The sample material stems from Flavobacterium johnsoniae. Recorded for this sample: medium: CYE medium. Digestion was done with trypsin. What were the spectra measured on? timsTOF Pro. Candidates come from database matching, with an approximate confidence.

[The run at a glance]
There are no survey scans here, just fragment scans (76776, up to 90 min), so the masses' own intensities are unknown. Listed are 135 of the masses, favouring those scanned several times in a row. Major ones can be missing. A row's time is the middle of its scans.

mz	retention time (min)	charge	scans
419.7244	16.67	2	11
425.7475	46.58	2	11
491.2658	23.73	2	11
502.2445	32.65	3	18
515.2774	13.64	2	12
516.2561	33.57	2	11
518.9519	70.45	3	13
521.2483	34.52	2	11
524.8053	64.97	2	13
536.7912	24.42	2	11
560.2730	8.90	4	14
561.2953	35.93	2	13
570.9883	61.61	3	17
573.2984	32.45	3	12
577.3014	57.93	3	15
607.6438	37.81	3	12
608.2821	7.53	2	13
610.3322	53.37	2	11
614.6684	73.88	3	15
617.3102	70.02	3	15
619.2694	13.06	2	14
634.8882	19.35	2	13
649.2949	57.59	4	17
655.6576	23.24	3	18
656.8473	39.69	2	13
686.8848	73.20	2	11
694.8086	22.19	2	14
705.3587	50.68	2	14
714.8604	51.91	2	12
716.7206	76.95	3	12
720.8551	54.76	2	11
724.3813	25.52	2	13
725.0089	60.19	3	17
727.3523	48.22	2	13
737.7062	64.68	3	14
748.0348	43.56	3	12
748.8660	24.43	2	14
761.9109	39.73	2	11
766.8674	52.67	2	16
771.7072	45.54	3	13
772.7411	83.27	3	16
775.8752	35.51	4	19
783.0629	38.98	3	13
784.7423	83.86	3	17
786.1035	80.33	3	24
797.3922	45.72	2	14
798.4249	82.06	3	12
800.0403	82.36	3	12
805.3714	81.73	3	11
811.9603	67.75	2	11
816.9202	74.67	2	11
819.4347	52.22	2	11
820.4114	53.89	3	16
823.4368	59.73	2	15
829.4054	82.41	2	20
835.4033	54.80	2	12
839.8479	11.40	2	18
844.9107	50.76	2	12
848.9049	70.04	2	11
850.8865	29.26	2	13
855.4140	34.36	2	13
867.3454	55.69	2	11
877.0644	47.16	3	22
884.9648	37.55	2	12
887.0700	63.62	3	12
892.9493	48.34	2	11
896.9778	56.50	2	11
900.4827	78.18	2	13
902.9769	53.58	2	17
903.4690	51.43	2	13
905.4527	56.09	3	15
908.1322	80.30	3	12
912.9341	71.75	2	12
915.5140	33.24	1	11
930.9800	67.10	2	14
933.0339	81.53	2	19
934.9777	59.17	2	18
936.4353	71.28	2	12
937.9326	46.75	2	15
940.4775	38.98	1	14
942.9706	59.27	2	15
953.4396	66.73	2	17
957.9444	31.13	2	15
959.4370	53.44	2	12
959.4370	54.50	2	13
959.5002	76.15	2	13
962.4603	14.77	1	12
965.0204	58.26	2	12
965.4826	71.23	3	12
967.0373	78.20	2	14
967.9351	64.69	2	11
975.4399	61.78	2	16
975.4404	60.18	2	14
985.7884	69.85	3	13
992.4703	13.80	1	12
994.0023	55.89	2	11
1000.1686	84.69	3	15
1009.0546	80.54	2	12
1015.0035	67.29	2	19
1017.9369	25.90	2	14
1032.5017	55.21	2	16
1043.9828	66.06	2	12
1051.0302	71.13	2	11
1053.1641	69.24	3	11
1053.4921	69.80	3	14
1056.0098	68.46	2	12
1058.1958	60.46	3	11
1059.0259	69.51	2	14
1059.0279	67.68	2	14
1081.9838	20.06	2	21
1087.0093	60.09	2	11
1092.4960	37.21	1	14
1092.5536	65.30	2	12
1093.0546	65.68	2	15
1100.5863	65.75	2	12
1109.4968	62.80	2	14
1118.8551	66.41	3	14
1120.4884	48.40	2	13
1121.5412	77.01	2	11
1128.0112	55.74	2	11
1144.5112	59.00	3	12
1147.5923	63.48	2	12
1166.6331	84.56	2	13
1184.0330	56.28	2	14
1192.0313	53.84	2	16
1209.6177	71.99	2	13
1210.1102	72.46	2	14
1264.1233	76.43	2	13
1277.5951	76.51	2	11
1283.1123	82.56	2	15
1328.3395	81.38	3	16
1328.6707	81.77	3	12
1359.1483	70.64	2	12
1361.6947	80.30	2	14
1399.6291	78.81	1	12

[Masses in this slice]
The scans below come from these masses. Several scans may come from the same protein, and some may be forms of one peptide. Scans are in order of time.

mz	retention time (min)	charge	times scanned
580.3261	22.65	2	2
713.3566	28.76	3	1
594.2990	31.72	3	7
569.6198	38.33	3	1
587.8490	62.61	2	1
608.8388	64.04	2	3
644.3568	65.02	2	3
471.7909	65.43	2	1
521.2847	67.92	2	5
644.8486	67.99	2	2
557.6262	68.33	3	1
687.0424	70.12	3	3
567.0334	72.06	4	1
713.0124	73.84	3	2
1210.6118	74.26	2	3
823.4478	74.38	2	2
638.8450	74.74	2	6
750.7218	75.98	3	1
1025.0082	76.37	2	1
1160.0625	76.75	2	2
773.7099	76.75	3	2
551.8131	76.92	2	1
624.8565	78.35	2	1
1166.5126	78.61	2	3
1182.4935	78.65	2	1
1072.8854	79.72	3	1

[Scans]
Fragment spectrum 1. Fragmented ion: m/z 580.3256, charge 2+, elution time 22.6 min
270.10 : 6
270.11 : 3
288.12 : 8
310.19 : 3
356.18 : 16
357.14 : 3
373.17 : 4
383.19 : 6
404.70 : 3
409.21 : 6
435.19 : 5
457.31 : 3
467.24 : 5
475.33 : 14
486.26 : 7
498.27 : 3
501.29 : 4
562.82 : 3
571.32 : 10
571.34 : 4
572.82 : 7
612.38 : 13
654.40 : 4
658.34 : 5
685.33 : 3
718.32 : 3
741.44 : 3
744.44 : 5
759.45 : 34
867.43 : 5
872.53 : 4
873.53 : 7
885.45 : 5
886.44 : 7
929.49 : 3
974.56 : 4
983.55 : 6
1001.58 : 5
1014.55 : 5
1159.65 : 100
Top hit: GTEIFHSLKK (confident, 99%)
From: Enolase (eno, A5FN12)
Ions assigned: 1159.65 (parent), 759.45 (y6), 475.33 (y4), 612.38 (y5), 571.32 (parent-18^2+), 288.12 (b3), 983.55 (y8-18), 383.19 (b4-18), 1001.58 (y8), 885.45 (b8), 867.43 (b8-18), 501.29 (y8^2+), 872.53 (y7), 685.33 (b6), 457.31 (y4-18), 741.44 (y6-18), 498.27 (b9-18^2+), 270.11 (b3-18)

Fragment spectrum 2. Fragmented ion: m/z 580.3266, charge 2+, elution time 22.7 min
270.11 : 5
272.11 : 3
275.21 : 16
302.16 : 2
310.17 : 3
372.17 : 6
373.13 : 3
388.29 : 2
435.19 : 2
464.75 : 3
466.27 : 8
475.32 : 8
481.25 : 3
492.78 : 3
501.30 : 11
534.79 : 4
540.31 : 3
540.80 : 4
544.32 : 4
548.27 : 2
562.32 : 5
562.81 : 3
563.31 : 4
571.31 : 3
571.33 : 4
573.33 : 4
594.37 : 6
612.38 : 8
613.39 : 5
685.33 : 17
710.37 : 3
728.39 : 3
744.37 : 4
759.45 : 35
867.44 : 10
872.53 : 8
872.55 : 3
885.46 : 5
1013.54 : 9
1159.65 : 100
The same precursor as scan 1 and at about the same time. The peaks in common include scan 1's b6, y4, y5, y6 and y7.
Top hit: GTEIFHSLKK (confident, 99%)
From: Enolase (eno, A5FN12)
Ions assigned: 1159.65 (parent), 759.45 (y6), 685.33 (b6), 275.21 (y2), 867.44 (b8-18), 1013.54 (b9), 475.32 (y4), 872.53 (y7), 612.38 (y5), 466.27 (internal HSLK), 594.37 (y5-18), 270.11 (b3-18), 571.33 (parent-18^2+), 492.78 (y8-17^2+), 388.29 (y3), 548.27 (b5)

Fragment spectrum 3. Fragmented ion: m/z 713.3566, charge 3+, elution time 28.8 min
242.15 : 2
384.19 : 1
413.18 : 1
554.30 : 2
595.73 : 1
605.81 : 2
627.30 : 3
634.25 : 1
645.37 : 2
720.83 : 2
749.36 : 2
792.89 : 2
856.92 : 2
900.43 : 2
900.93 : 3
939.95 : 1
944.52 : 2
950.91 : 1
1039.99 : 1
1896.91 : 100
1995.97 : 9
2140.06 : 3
Top hit: AAVPSGASTGEHEAVELRDGGK (probable, 90%)
From: Enolase (eno, A5FN12)
Ions assigned: 1896.91 (y19), 1995.97 (y20), 900.93 (y18^2+ iso1), 944.52 (y9), 605.81 (y11^2+), 645.37 (y6), 749.36 (y14^2+), 900.43 (y18^2+), 792.89 (y15^2+), 554.30 (b7), 242.15 (b3), 856.92 (y17^2+), 939.95 (y19-18^2+)

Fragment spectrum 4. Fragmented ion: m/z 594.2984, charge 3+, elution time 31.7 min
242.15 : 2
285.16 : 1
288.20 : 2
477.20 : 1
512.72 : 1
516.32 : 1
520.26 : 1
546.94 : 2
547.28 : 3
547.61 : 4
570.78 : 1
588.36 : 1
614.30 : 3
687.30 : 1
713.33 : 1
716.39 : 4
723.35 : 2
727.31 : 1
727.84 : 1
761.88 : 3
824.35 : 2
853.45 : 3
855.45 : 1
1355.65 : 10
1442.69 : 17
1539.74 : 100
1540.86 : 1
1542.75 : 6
Against scan 3, the neutral mass is about 357.17 Da lighter. Shared peaks include scan 3's b3. Moved by the same mass, divided by the ion's charge: scan 3's y6 to 288.20 (y2 here), y14^2+ to 570.78 (y10^2+ here), y15^2+ to 614.30 (y11^2+ here), y19 to 1539.74 (y15 here).
Top hit: AAVPSGASTGEHEAVELR (confident, 99%)
From: Enolase (eno, A5FN12)
Ions assigned: 1539.74 (y15), 1442.69 (y14), 1355.65 (y13), 716.39 (y6), 614.30 (y11^2+), 853.45 (y7), 546.94 (y16^3+), 288.20 (y2), 242.15 (b3), 713.33 (y14-17^2+), 520.26 (y9^2+), 570.78 (y10^2+), 516.32 (y4)

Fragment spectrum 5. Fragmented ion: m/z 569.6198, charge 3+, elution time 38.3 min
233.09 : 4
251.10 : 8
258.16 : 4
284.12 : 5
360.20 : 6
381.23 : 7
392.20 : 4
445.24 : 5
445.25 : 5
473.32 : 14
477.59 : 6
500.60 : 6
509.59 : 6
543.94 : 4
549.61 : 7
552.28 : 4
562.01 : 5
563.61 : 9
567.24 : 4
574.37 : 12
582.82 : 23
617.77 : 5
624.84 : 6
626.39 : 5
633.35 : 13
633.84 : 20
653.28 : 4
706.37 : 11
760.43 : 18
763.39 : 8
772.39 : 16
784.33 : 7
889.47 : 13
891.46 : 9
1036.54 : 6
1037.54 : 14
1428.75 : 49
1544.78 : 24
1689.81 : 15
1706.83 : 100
Top hit: YDYTKFEGETGKIR (confident, 99%)
From: Enolase (eno, A5FN12)
Ions assigned: 1706.83 (parent), 1428.75 (y12), 582.82 (y10^2+), 760.43 (y7), 772.39 (y13^2+), 473.32 (y4), 889.47 (y8), 633.35 (y11^2+), 574.37 (y5), 706.37 (y12-17^2+), 563.61 (parent-18^3+), 763.39 (y13-18^2+), 251.10 (a2), 1036.54 (y9), 624.84 (y11-17^2+), 445.24 (y8^2+), 617.77 (b10^2+), 567.24 (b9^2+), 653.28 (b5-18)

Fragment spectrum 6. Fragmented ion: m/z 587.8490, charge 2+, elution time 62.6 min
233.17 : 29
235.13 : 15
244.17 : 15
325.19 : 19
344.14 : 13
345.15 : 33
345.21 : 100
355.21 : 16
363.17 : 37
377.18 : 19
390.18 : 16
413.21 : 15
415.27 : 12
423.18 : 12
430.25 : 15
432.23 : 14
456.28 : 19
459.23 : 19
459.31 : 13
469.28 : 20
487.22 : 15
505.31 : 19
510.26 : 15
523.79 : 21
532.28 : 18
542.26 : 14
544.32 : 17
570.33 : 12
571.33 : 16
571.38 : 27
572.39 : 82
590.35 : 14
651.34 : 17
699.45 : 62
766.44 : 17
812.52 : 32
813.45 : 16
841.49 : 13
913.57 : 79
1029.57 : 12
Top hit: FNTIQIITPK (confident, 99%)
From: Peptidoglycan-binding LysM (Fjoh_0246, A5FND2)
Ions assigned: 345.21 (y3), 913.57 (y8), 699.45 (y6), 363.17 (b3), 345.15 (b3-18), 812.52 (y7), 571.38 (y5), 456.28 (internal TIQI), 459.23 (b4-17), 505.31 (y9-18^2+), 813.45 (b7-17), 244.17 (y2)

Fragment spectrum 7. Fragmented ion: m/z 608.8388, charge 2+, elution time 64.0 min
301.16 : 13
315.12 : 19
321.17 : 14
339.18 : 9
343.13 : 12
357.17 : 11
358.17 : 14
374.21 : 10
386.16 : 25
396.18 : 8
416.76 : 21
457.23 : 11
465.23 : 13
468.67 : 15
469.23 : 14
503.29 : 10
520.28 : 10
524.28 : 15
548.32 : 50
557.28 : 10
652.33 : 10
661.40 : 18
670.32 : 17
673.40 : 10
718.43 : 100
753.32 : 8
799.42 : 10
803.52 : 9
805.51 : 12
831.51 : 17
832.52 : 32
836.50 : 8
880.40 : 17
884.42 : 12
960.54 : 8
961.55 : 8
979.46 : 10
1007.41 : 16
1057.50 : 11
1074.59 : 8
Top hit: AANELGLPLYR (confident, 99%)
From: Enolase (eno, A5FN12)
Ions assigned: 718.43 (y6), 548.32 (y4), 386.16 (b4), 661.40 (y5), 831.51 (y7), 358.17 (a4), 357.17 (internal NEL), 652.33 (b7-17), 374.21 (internal PLY), 960.54 (y8), 1074.59 (y9)

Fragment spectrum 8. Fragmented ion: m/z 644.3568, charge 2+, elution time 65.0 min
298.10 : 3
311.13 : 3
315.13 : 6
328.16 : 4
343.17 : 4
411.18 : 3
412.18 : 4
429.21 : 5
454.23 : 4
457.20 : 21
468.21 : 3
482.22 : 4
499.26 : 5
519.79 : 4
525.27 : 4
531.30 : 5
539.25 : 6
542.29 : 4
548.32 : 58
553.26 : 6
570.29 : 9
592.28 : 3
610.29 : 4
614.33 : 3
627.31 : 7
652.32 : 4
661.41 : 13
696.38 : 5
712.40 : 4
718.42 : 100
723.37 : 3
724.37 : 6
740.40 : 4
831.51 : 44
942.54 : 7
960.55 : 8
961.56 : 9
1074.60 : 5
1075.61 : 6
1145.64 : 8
Against scan 7, this peptide measures about 71.04 Da heavier. The peaks in common include scan 7's y4, y5, y6, y7, y8 and y9. Shifted by that mass: that scan's b4 to 457.20 (b5 here).
Top hit: AAANELGLPLYR (confident, 99%)
From: Enolase (eno, A5FN12)
Ions assigned: 718.42 (y6), 548.32 (y4), 831.51 (y7), 457.20 (b5), 661.41 (y5), 961.56 (y8 iso1), 570.29 (b6), 960.55 (y8), 1145.64 (y10), 627.31 (b7), 942.54 (y8-18), 1075.61 (y9 iso1), 315.13 (internal ANE), 553.26 (b6-17), 429.21 (a5), 531.30 (y4-17), 1074.60 (y9), 610.29 (b7-17), 712.40 (a8), 328.16 (b4), 740.40 (b8), 542.29 (a6), 723.37 (b8-17)

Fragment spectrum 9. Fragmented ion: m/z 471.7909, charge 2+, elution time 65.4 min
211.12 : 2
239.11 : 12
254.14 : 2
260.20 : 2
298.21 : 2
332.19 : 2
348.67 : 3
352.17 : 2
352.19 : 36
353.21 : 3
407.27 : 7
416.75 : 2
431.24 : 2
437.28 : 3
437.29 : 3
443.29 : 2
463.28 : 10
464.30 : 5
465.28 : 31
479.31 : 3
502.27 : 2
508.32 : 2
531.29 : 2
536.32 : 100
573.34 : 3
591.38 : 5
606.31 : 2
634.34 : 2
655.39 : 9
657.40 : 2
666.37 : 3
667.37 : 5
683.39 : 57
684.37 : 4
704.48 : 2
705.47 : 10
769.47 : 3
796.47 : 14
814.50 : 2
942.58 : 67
Top hit: unknown

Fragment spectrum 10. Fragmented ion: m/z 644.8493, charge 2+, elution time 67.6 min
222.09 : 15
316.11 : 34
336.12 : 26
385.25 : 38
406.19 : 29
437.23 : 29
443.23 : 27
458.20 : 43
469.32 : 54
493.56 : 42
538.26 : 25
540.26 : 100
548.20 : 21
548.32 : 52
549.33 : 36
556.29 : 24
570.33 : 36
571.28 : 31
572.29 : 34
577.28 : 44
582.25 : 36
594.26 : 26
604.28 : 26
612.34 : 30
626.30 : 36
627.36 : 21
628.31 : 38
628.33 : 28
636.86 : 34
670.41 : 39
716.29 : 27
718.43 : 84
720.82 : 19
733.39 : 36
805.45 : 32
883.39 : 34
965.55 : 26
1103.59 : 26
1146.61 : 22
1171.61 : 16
Relative to scan 8, the neutral mass is about 0.98 Da heavier. The peaks in common include that scan's y4 and y6. Shifted by that mass: that scan's b5 to 458.20, b6 to 571.28, b7 to 628.31, y10 to 1146.61.
Top hit: AAAN(deam)ELGLPLYR (likely, 65%) / anything else (unlikely, 35%)
From: Enolase (eno, A5FN12), if the peptide is right
Ions assigned: 718.43 (y6), 548.32 (y4), 458.20 (b5), 628.31 (b7), 571.28 (b6), 1146.61 (y10)

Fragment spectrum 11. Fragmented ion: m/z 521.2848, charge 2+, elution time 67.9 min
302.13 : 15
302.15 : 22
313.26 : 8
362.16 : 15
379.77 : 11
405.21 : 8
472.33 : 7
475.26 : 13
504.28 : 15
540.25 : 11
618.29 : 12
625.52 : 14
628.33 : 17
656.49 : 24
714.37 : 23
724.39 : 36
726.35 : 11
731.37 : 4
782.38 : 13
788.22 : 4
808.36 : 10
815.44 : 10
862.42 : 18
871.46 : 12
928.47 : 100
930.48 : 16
Top hit: unassigned

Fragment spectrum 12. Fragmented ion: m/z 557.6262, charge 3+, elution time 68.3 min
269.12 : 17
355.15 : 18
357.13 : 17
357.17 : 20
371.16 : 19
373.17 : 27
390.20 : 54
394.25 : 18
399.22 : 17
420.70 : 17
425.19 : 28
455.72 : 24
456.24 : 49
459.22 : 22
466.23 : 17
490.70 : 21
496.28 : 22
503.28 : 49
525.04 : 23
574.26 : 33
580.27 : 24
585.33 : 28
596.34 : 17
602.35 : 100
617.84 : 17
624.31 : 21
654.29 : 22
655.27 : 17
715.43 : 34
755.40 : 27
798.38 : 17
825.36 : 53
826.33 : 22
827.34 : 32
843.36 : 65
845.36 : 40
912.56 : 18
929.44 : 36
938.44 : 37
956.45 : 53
Top hit: no confident match

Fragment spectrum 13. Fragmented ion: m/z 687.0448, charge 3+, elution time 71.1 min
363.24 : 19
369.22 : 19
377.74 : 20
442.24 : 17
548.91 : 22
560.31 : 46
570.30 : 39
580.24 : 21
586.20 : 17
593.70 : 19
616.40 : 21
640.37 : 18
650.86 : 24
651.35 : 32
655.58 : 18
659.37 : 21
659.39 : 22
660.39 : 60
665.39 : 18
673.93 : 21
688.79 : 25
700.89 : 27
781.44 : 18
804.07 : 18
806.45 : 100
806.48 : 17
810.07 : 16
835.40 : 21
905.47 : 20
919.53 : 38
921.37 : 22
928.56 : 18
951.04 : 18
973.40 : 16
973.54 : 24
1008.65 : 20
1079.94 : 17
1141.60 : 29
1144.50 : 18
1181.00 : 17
Top hit: IGNKVQLVGDDLFVTNVAR selected as M+1 (possible, 50%) / IGN(deam)KVQLVGDDLFVTNVAR (unlikely, 15%) / IGNKVQ(deam)LVGDDLFVTNVAR (unlikely, 10%) / anything else (unlikely, 25%)
From: Enolase (eno, A5FN12), if the peptide is right
Ions assigned, assuming the first: 806.45 (y7), 660.39 (y6 iso1), 560.31 (y5), 570.30 (b11^2+), 919.53 (y8), 700.89 (y13-18^2+), 659.39 (y6), 640.37 (b6), 442.24 (y4-17)

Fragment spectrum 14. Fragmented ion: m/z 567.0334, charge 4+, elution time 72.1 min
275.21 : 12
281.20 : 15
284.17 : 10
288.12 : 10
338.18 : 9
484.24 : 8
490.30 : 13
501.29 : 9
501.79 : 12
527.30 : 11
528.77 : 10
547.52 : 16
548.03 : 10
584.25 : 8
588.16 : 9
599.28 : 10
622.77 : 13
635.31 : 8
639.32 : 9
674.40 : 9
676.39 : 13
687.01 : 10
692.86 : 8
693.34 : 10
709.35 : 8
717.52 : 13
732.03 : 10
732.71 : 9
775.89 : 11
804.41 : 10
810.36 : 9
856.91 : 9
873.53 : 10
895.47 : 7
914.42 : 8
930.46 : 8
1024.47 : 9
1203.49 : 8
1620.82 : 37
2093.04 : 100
Top hit: ATSFTHAMQMGTEIFHSLKK (probable, 90%)
From: Enolase (eno, A5FN12)
Ions assigned: 2093.04 (y18), 1620.82 (y14), 275.21 (y2), 732.03 (y19^3+), 338.18 (internal HSL), 501.29 (y8^2+)

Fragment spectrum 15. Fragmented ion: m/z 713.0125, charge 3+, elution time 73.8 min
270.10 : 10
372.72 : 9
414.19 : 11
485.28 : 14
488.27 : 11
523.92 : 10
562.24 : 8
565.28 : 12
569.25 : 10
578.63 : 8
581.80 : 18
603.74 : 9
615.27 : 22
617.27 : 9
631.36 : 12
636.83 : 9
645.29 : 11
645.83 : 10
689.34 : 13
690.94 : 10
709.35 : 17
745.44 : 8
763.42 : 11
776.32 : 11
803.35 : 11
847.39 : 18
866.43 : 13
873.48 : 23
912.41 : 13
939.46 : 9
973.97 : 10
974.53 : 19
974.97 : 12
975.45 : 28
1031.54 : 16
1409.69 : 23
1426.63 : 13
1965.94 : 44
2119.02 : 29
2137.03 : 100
Top hit: ATSFTHAMQMGTEIFHSLK (confident, 99%)
From: Enolase (eno, A5FN12)
Ions assigned: 2137.03 (parent), 975.45 (b9), 873.48 (y7), 974.53 (y8), 581.80 (y10^2+), 847.39 (b8), 1031.54 (y9), 689.34 (y18^3+), 631.36 (y5), 645.29 (b6), 645.83 (y11^2+), 973.97 (y17-18^2+), 939.46 (y16^2+), 372.72 (y6^2+), 636.83 (y11-18^2+)

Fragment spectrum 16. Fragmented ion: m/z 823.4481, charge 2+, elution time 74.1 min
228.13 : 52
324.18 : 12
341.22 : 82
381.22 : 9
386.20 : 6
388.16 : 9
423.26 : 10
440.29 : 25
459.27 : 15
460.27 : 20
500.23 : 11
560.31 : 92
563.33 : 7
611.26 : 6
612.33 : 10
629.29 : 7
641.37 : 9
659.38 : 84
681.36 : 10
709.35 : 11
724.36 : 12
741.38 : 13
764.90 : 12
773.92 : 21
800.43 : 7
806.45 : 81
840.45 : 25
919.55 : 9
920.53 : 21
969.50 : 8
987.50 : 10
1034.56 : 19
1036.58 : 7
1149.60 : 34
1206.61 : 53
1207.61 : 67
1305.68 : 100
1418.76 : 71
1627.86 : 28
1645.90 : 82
Top hit: VQLVGDDLFVTNVAR (confident, 99%)
From: Enolase (eno, A5FN12)
Ions assigned: 1305.68 (y12), 560.31 (y5), 659.38 (y6), 341.22 (b3), 1645.90 (parent), 806.45 (y7), 1418.76 (y13), 1207.61 (y11 iso1), 1206.61 (y11), 228.13 (b2), 1149.60 (y10), 840.45 (b8), 440.29 (b4), 773.92 (y14^2+), 460.27 (y8^2+), 1034.56 (y9), 459.27 (y4), 764.90 (y14-18^2+), 709.35 (b7-18), 612.33 (b6), 423.26 (b4-17), 641.37 (y6-18), 969.50 (b9-18), 386.20 (internal TNVA)

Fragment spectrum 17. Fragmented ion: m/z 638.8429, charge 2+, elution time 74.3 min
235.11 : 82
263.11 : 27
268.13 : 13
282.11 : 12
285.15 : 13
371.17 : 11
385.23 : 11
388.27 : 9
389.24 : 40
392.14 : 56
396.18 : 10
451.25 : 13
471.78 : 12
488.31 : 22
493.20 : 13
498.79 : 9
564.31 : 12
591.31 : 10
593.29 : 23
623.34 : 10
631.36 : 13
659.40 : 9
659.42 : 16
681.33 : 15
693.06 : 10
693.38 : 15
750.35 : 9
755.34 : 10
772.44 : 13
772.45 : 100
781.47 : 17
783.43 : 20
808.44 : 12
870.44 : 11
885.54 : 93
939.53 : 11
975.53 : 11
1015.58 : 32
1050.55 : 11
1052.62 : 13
Top hit: DFELNGLVLEK (confident, 99%)
From: Peptidoglycan-binding LysM (Fjoh_0246, A5FND2)
Ions assigned: 772.45 (y7), 885.54 (y8), 235.11 (a2), 392.14 (b3), 389.24 (y3), 263.11 (b2), 488.31 (y4), 285.15 (internal LNG), 870.44 (b8-18), 498.79 (y9-18^2+)

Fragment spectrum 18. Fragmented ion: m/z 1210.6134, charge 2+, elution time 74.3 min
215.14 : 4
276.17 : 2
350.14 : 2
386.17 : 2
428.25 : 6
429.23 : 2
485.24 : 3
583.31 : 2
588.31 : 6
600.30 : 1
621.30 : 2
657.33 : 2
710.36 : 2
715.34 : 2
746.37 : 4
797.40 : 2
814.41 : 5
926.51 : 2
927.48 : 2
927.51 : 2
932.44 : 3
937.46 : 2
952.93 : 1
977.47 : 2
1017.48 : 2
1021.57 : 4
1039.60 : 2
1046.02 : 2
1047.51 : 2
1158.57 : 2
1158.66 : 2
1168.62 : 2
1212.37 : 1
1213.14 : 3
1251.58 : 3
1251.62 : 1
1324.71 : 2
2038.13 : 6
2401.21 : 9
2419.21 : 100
Top hit: not identified

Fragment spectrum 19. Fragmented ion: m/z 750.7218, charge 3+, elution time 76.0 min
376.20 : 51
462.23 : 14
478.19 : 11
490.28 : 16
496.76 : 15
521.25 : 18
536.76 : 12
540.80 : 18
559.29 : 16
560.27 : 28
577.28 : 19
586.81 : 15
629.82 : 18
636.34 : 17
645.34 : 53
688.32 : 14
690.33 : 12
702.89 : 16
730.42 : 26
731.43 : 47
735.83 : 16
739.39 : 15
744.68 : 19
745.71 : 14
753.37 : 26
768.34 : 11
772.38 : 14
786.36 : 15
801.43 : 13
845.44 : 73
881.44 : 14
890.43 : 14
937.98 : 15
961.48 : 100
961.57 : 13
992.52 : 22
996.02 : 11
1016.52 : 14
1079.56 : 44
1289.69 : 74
Top hit: AFNDKNSALPISFDQILNSR (probable, 90%)
From: GldO (gldO, Q5EGM1)
Ions assigned: 961.48 (b9), 1289.69 (y11), 845.44 (y7), 645.34 (y11^2+), 376.20 (y3), 1079.56 (y9), 560.27 (internal PISFD), 730.42 (y6), 992.52 (y8), 521.25 (b10-17^2+), 629.82 (b12^2+), 636.34 (y11-18^2+), 496.76 (y8^2+), 937.98 (b17^2+), 1016.52 (y18^2+), 881.44 (b16^2+), 690.33 (b6)

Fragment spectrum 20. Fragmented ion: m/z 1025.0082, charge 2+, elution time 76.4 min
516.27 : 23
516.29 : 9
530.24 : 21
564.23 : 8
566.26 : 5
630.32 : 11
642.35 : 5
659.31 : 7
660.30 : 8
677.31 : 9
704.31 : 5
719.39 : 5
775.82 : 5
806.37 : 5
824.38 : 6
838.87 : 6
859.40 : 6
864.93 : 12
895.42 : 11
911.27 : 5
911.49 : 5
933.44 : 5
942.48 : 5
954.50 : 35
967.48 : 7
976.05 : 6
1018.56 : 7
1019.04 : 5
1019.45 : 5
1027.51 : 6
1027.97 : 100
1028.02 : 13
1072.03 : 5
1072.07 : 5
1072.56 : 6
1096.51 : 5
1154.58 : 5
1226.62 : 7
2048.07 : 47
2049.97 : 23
Top hit: ADLETFFAEAPNLNPNASK (probable, 90%)
From: DUF2200 domain-containing protein (SAMN05444388_110156, A0A1M5SVJ3)
Ions assigned: 954.50 (y9), 516.27 (y5), 530.24 (b5), 895.42 (b8), 630.32 (y6), 677.31 (b6), 659.31 (b6-18), 824.38 (b7), 806.37 (b7-18), 1154.58 (y11)

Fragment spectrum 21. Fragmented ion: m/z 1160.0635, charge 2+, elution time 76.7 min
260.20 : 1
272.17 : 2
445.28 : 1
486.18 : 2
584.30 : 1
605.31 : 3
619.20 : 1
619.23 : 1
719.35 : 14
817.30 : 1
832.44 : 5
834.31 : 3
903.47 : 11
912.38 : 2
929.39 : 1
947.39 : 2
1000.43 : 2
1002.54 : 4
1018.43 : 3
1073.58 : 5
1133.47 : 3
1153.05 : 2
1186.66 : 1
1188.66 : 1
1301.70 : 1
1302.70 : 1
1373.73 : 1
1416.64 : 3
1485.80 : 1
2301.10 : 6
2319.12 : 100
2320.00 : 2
Top hit: SGETEDNTIADLAVALNC(cam)GQIK (confident, 99%)
From: Enolase (eno, A5FN12)
Ions assigned: 2319.12 (parent), 719.35 (y6), 903.47 (y8), 832.44 (y7), 1073.58 (y10), 1002.54 (y9), 1416.64 (b14), 1018.43 (b10), 834.31 (b8), 1133.47 (b11), 605.31 (y5), 486.18 (b5-18), 1000.43 (b10-18), 947.39 (b9), 1186.66 (y11), 1485.80 (y14), 1302.70 (y12 iso1), 619.23 (b6), 445.28 (y4), 1301.70 (y12), 260.20 (y2), 929.39 (b9-18)

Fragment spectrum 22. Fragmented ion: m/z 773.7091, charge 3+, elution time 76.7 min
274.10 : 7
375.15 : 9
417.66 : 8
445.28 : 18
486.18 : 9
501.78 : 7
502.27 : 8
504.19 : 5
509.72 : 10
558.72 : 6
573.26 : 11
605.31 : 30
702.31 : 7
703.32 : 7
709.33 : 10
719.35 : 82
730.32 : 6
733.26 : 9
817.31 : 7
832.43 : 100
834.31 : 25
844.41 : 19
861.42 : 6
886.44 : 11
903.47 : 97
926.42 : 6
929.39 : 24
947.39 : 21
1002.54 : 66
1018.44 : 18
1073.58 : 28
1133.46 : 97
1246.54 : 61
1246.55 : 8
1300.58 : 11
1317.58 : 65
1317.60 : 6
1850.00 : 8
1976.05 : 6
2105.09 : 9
Same neutral mass as scan 21, in a different charge state and at about the same time. Shared peaks include that scan's b11, y4, y5, y6, y7, y8, y9 and y10.
Top hit: SGETEDNTIADLAVALNC(cam)GQIK (confident, 99%)
From: Enolase (eno, A5FN12)
Ions assigned: 832.43 (y7), 903.47 (y8), 1133.46 (b11), 719.35 (y6), 1002.54 (y9), 1317.58 (b13), 1246.54 (b12), 605.31 (y5), 1073.58 (y10), 834.31 (b8), 929.39 (b9-18), 947.39 (b9), 1018.44 (b10), 445.28 (y4), 886.44 (y8-17), 486.18 (b5-18), 733.26 (b7), 375.15 (b4), 502.27 (y9^2+ iso1), 501.78 (y9^2+), 274.10 (b3), 702.31 (y6-17), 504.19 (b5)

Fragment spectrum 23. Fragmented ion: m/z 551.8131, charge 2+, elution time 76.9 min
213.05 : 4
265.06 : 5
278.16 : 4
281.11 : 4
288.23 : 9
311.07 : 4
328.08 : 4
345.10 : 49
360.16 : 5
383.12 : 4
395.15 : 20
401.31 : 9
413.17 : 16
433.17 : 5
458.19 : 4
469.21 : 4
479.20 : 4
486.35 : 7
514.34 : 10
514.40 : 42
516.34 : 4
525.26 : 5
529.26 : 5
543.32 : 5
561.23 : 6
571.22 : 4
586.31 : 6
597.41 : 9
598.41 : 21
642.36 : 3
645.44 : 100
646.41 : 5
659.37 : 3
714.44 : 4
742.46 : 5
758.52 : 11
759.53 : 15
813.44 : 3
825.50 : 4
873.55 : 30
Top hit: DNDLVVKATK (probable, 90%)
From: Uncharacterized conserved protein UCP028846 (Fjoh_2716, A5FGD5)
Ions assigned: 645.44 (y6), 345.10 (b3), 873.55 (y8), 758.52 (y7), 213.05 (b2-17), 328.08 (b3-17), 458.19 (b4)

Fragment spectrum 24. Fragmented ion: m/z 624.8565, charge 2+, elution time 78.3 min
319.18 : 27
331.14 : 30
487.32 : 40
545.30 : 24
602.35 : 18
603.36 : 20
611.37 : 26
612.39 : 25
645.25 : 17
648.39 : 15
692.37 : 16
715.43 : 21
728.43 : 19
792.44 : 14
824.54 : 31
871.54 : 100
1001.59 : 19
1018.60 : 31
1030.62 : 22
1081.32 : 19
Top hit: MVFGVIDLINK (confident, 99%)
From: 1-aminocyclopropane-1-carboxylate deaminase (SAMN05444388_11382, A0A1M5UB21)
Ions assigned: 871.54 (y8), 487.32 (y4), 1018.60 (y9), 715.43 (y6), 602.35 (y5)

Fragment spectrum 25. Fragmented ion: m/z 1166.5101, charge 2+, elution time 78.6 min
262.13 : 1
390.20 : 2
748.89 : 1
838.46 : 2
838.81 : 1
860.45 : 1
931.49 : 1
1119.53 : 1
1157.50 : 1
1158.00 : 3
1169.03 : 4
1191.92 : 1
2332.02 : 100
Top hit: YPIISIEDGMYEDDWDGWK (possible, 60%) / anything else (possible, 40%)
From: Enolase (eno, A5FN12), if the peptide is right
Ions assigned: 2332.02 (parent), 1158.00 (parent-17^2+), 1119.53 (b10), 931.49 (b8), 1157.50 (parent-18^2+)

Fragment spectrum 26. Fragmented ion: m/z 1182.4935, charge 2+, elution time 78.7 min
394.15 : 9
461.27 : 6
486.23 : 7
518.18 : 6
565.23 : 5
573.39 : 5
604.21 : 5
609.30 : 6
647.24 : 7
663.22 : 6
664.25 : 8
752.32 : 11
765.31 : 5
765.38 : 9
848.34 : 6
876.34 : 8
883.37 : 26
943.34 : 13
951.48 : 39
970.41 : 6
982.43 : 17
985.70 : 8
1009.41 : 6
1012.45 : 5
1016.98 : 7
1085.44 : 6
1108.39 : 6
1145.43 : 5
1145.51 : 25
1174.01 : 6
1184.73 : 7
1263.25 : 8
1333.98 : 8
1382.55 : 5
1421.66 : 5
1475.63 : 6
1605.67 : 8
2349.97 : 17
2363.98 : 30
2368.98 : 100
Top hit: SSDFDEFDYIYVMDNSNFR (probable, 90%)
From: protein-tyrosine-phosphatase (SAMN05444388_102644, A0A1M5JQ02)
Ions assigned: 2363.98 (parent), 883.37 (y7), 1145.51 (y9), 982.43 (y8), 943.34 (b8), 1382.55 (b11), 1421.66 (y11)

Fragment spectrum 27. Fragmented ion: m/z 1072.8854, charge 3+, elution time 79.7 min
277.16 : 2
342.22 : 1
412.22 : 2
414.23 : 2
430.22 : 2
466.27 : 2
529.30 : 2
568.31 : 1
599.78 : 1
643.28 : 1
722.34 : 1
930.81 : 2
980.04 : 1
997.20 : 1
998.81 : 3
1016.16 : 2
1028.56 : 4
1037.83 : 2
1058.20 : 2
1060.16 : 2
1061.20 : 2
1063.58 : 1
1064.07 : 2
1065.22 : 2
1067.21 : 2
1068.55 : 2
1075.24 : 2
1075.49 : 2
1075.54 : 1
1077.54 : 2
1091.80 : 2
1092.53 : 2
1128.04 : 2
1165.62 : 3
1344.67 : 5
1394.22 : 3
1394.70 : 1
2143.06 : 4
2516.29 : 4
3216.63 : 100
Top hit: GLSTAVGDEGGFAPNLAGGTEDALDTIKLAVEK (possible, 60%) / anything else (possible, 40%)
From: Enolase (eno, A5FN12), if the peptide is right
Ions assigned: 3216.63 (parent), 1344.67 (y27^2+), 2516.29 (y25), 1394.22 (y28^2+), 1165.62 (y23^2+), 1067.21 (parent-17^3+), 412.22 (b5-18), 430.22 (b5), 529.30 (b6), 1063.58 (y21^2+), 568.31 (b7-18)

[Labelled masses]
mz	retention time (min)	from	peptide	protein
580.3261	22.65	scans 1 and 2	GTEIFHSLKK	eno
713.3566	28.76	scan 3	AAVPSGASTGEHEAVELRDGGK	eno
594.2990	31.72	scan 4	AAVPSGASTGEHEAVELR	eno
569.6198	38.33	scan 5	YDYTKFEGETGKIR	eno
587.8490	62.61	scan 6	FNTIQIITPK	Peptidoglycan-binding LysM (A5FND2)
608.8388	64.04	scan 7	AANELGLPLYR	eno
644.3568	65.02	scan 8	AAANELGLPLYR	eno
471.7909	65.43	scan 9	unlabelled	-
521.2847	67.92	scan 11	unlabelled	-
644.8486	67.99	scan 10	AAAN(deam)ELGLPLYR (uncertain)	eno, if the peptide is right
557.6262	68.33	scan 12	unlabelled	-
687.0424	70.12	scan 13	IGNKVQLVGDDLFVTNVAR selected as M+1 (only a guess)	eno, if the peptide is right
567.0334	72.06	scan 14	ATSFTHAMQMGTEIFHSLKK	eno
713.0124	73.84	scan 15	ATSFTHAMQMGTEIFHSLK	eno
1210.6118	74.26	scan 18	unlabelled	-
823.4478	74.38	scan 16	VQLVGDDLFVTNVAR	eno
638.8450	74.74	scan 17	DFELNGLVLEK	Peptidoglycan-binding LysM (A5FND2)
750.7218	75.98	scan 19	AFNDKNSALPISFDQILNSR	gldO
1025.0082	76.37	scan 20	ADLETFFAEAPNLNPNASK	DUF2200 domain-containing protein (A0A1M5SVJ3)
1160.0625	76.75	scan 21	SGETEDNTIADLAVALNC(cam)GQIK	eno
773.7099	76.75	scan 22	SGETEDNTIADLAVALNC(cam)GQIK	eno
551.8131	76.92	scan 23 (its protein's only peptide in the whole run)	DNDLVVKATK	Uncharacterized conserved protein UCP028846 (A5FGD5) (rests on one peptide)
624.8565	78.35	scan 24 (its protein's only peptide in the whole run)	MVFGVIDLINK	1-aminocyclopropane-1-carboxylate deaminase (A0A1M5UB21) (rests on one peptide)
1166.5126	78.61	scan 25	YPIISIEDGMYEDDWDGWK (uncertain)	eno, if the peptide is right
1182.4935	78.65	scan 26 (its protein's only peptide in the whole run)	SSDFDEFDYIYVMDNSNFR	protein-tyrosine-phosphatase (A0A1M5JQ02) (rests on one peptide)
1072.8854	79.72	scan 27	GLSTAVGDEGGFAPNLAGGTEDALDTIKLAVEK (uncertain)	eno, if the peptide is right

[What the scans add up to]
- Scans 1, 2, 3, 4, 5, 7, 8, 14, 15, 16, 21 and 22: 10 peptides of Enolase (eno, A5FN12). These scans cover residues 35-56, 120-131, 171-190, 254-267, 311-325 and 371-392 of its 430 residues. Scans 10, 13, 25 and 27 may belong here too.
- Scans 6 and 17: 2 peptides of Peptidoglycan-binding LysM (Fjoh_0246, A5FND2). These scans cover residues 170-179 and 294-304 of its 473 residues.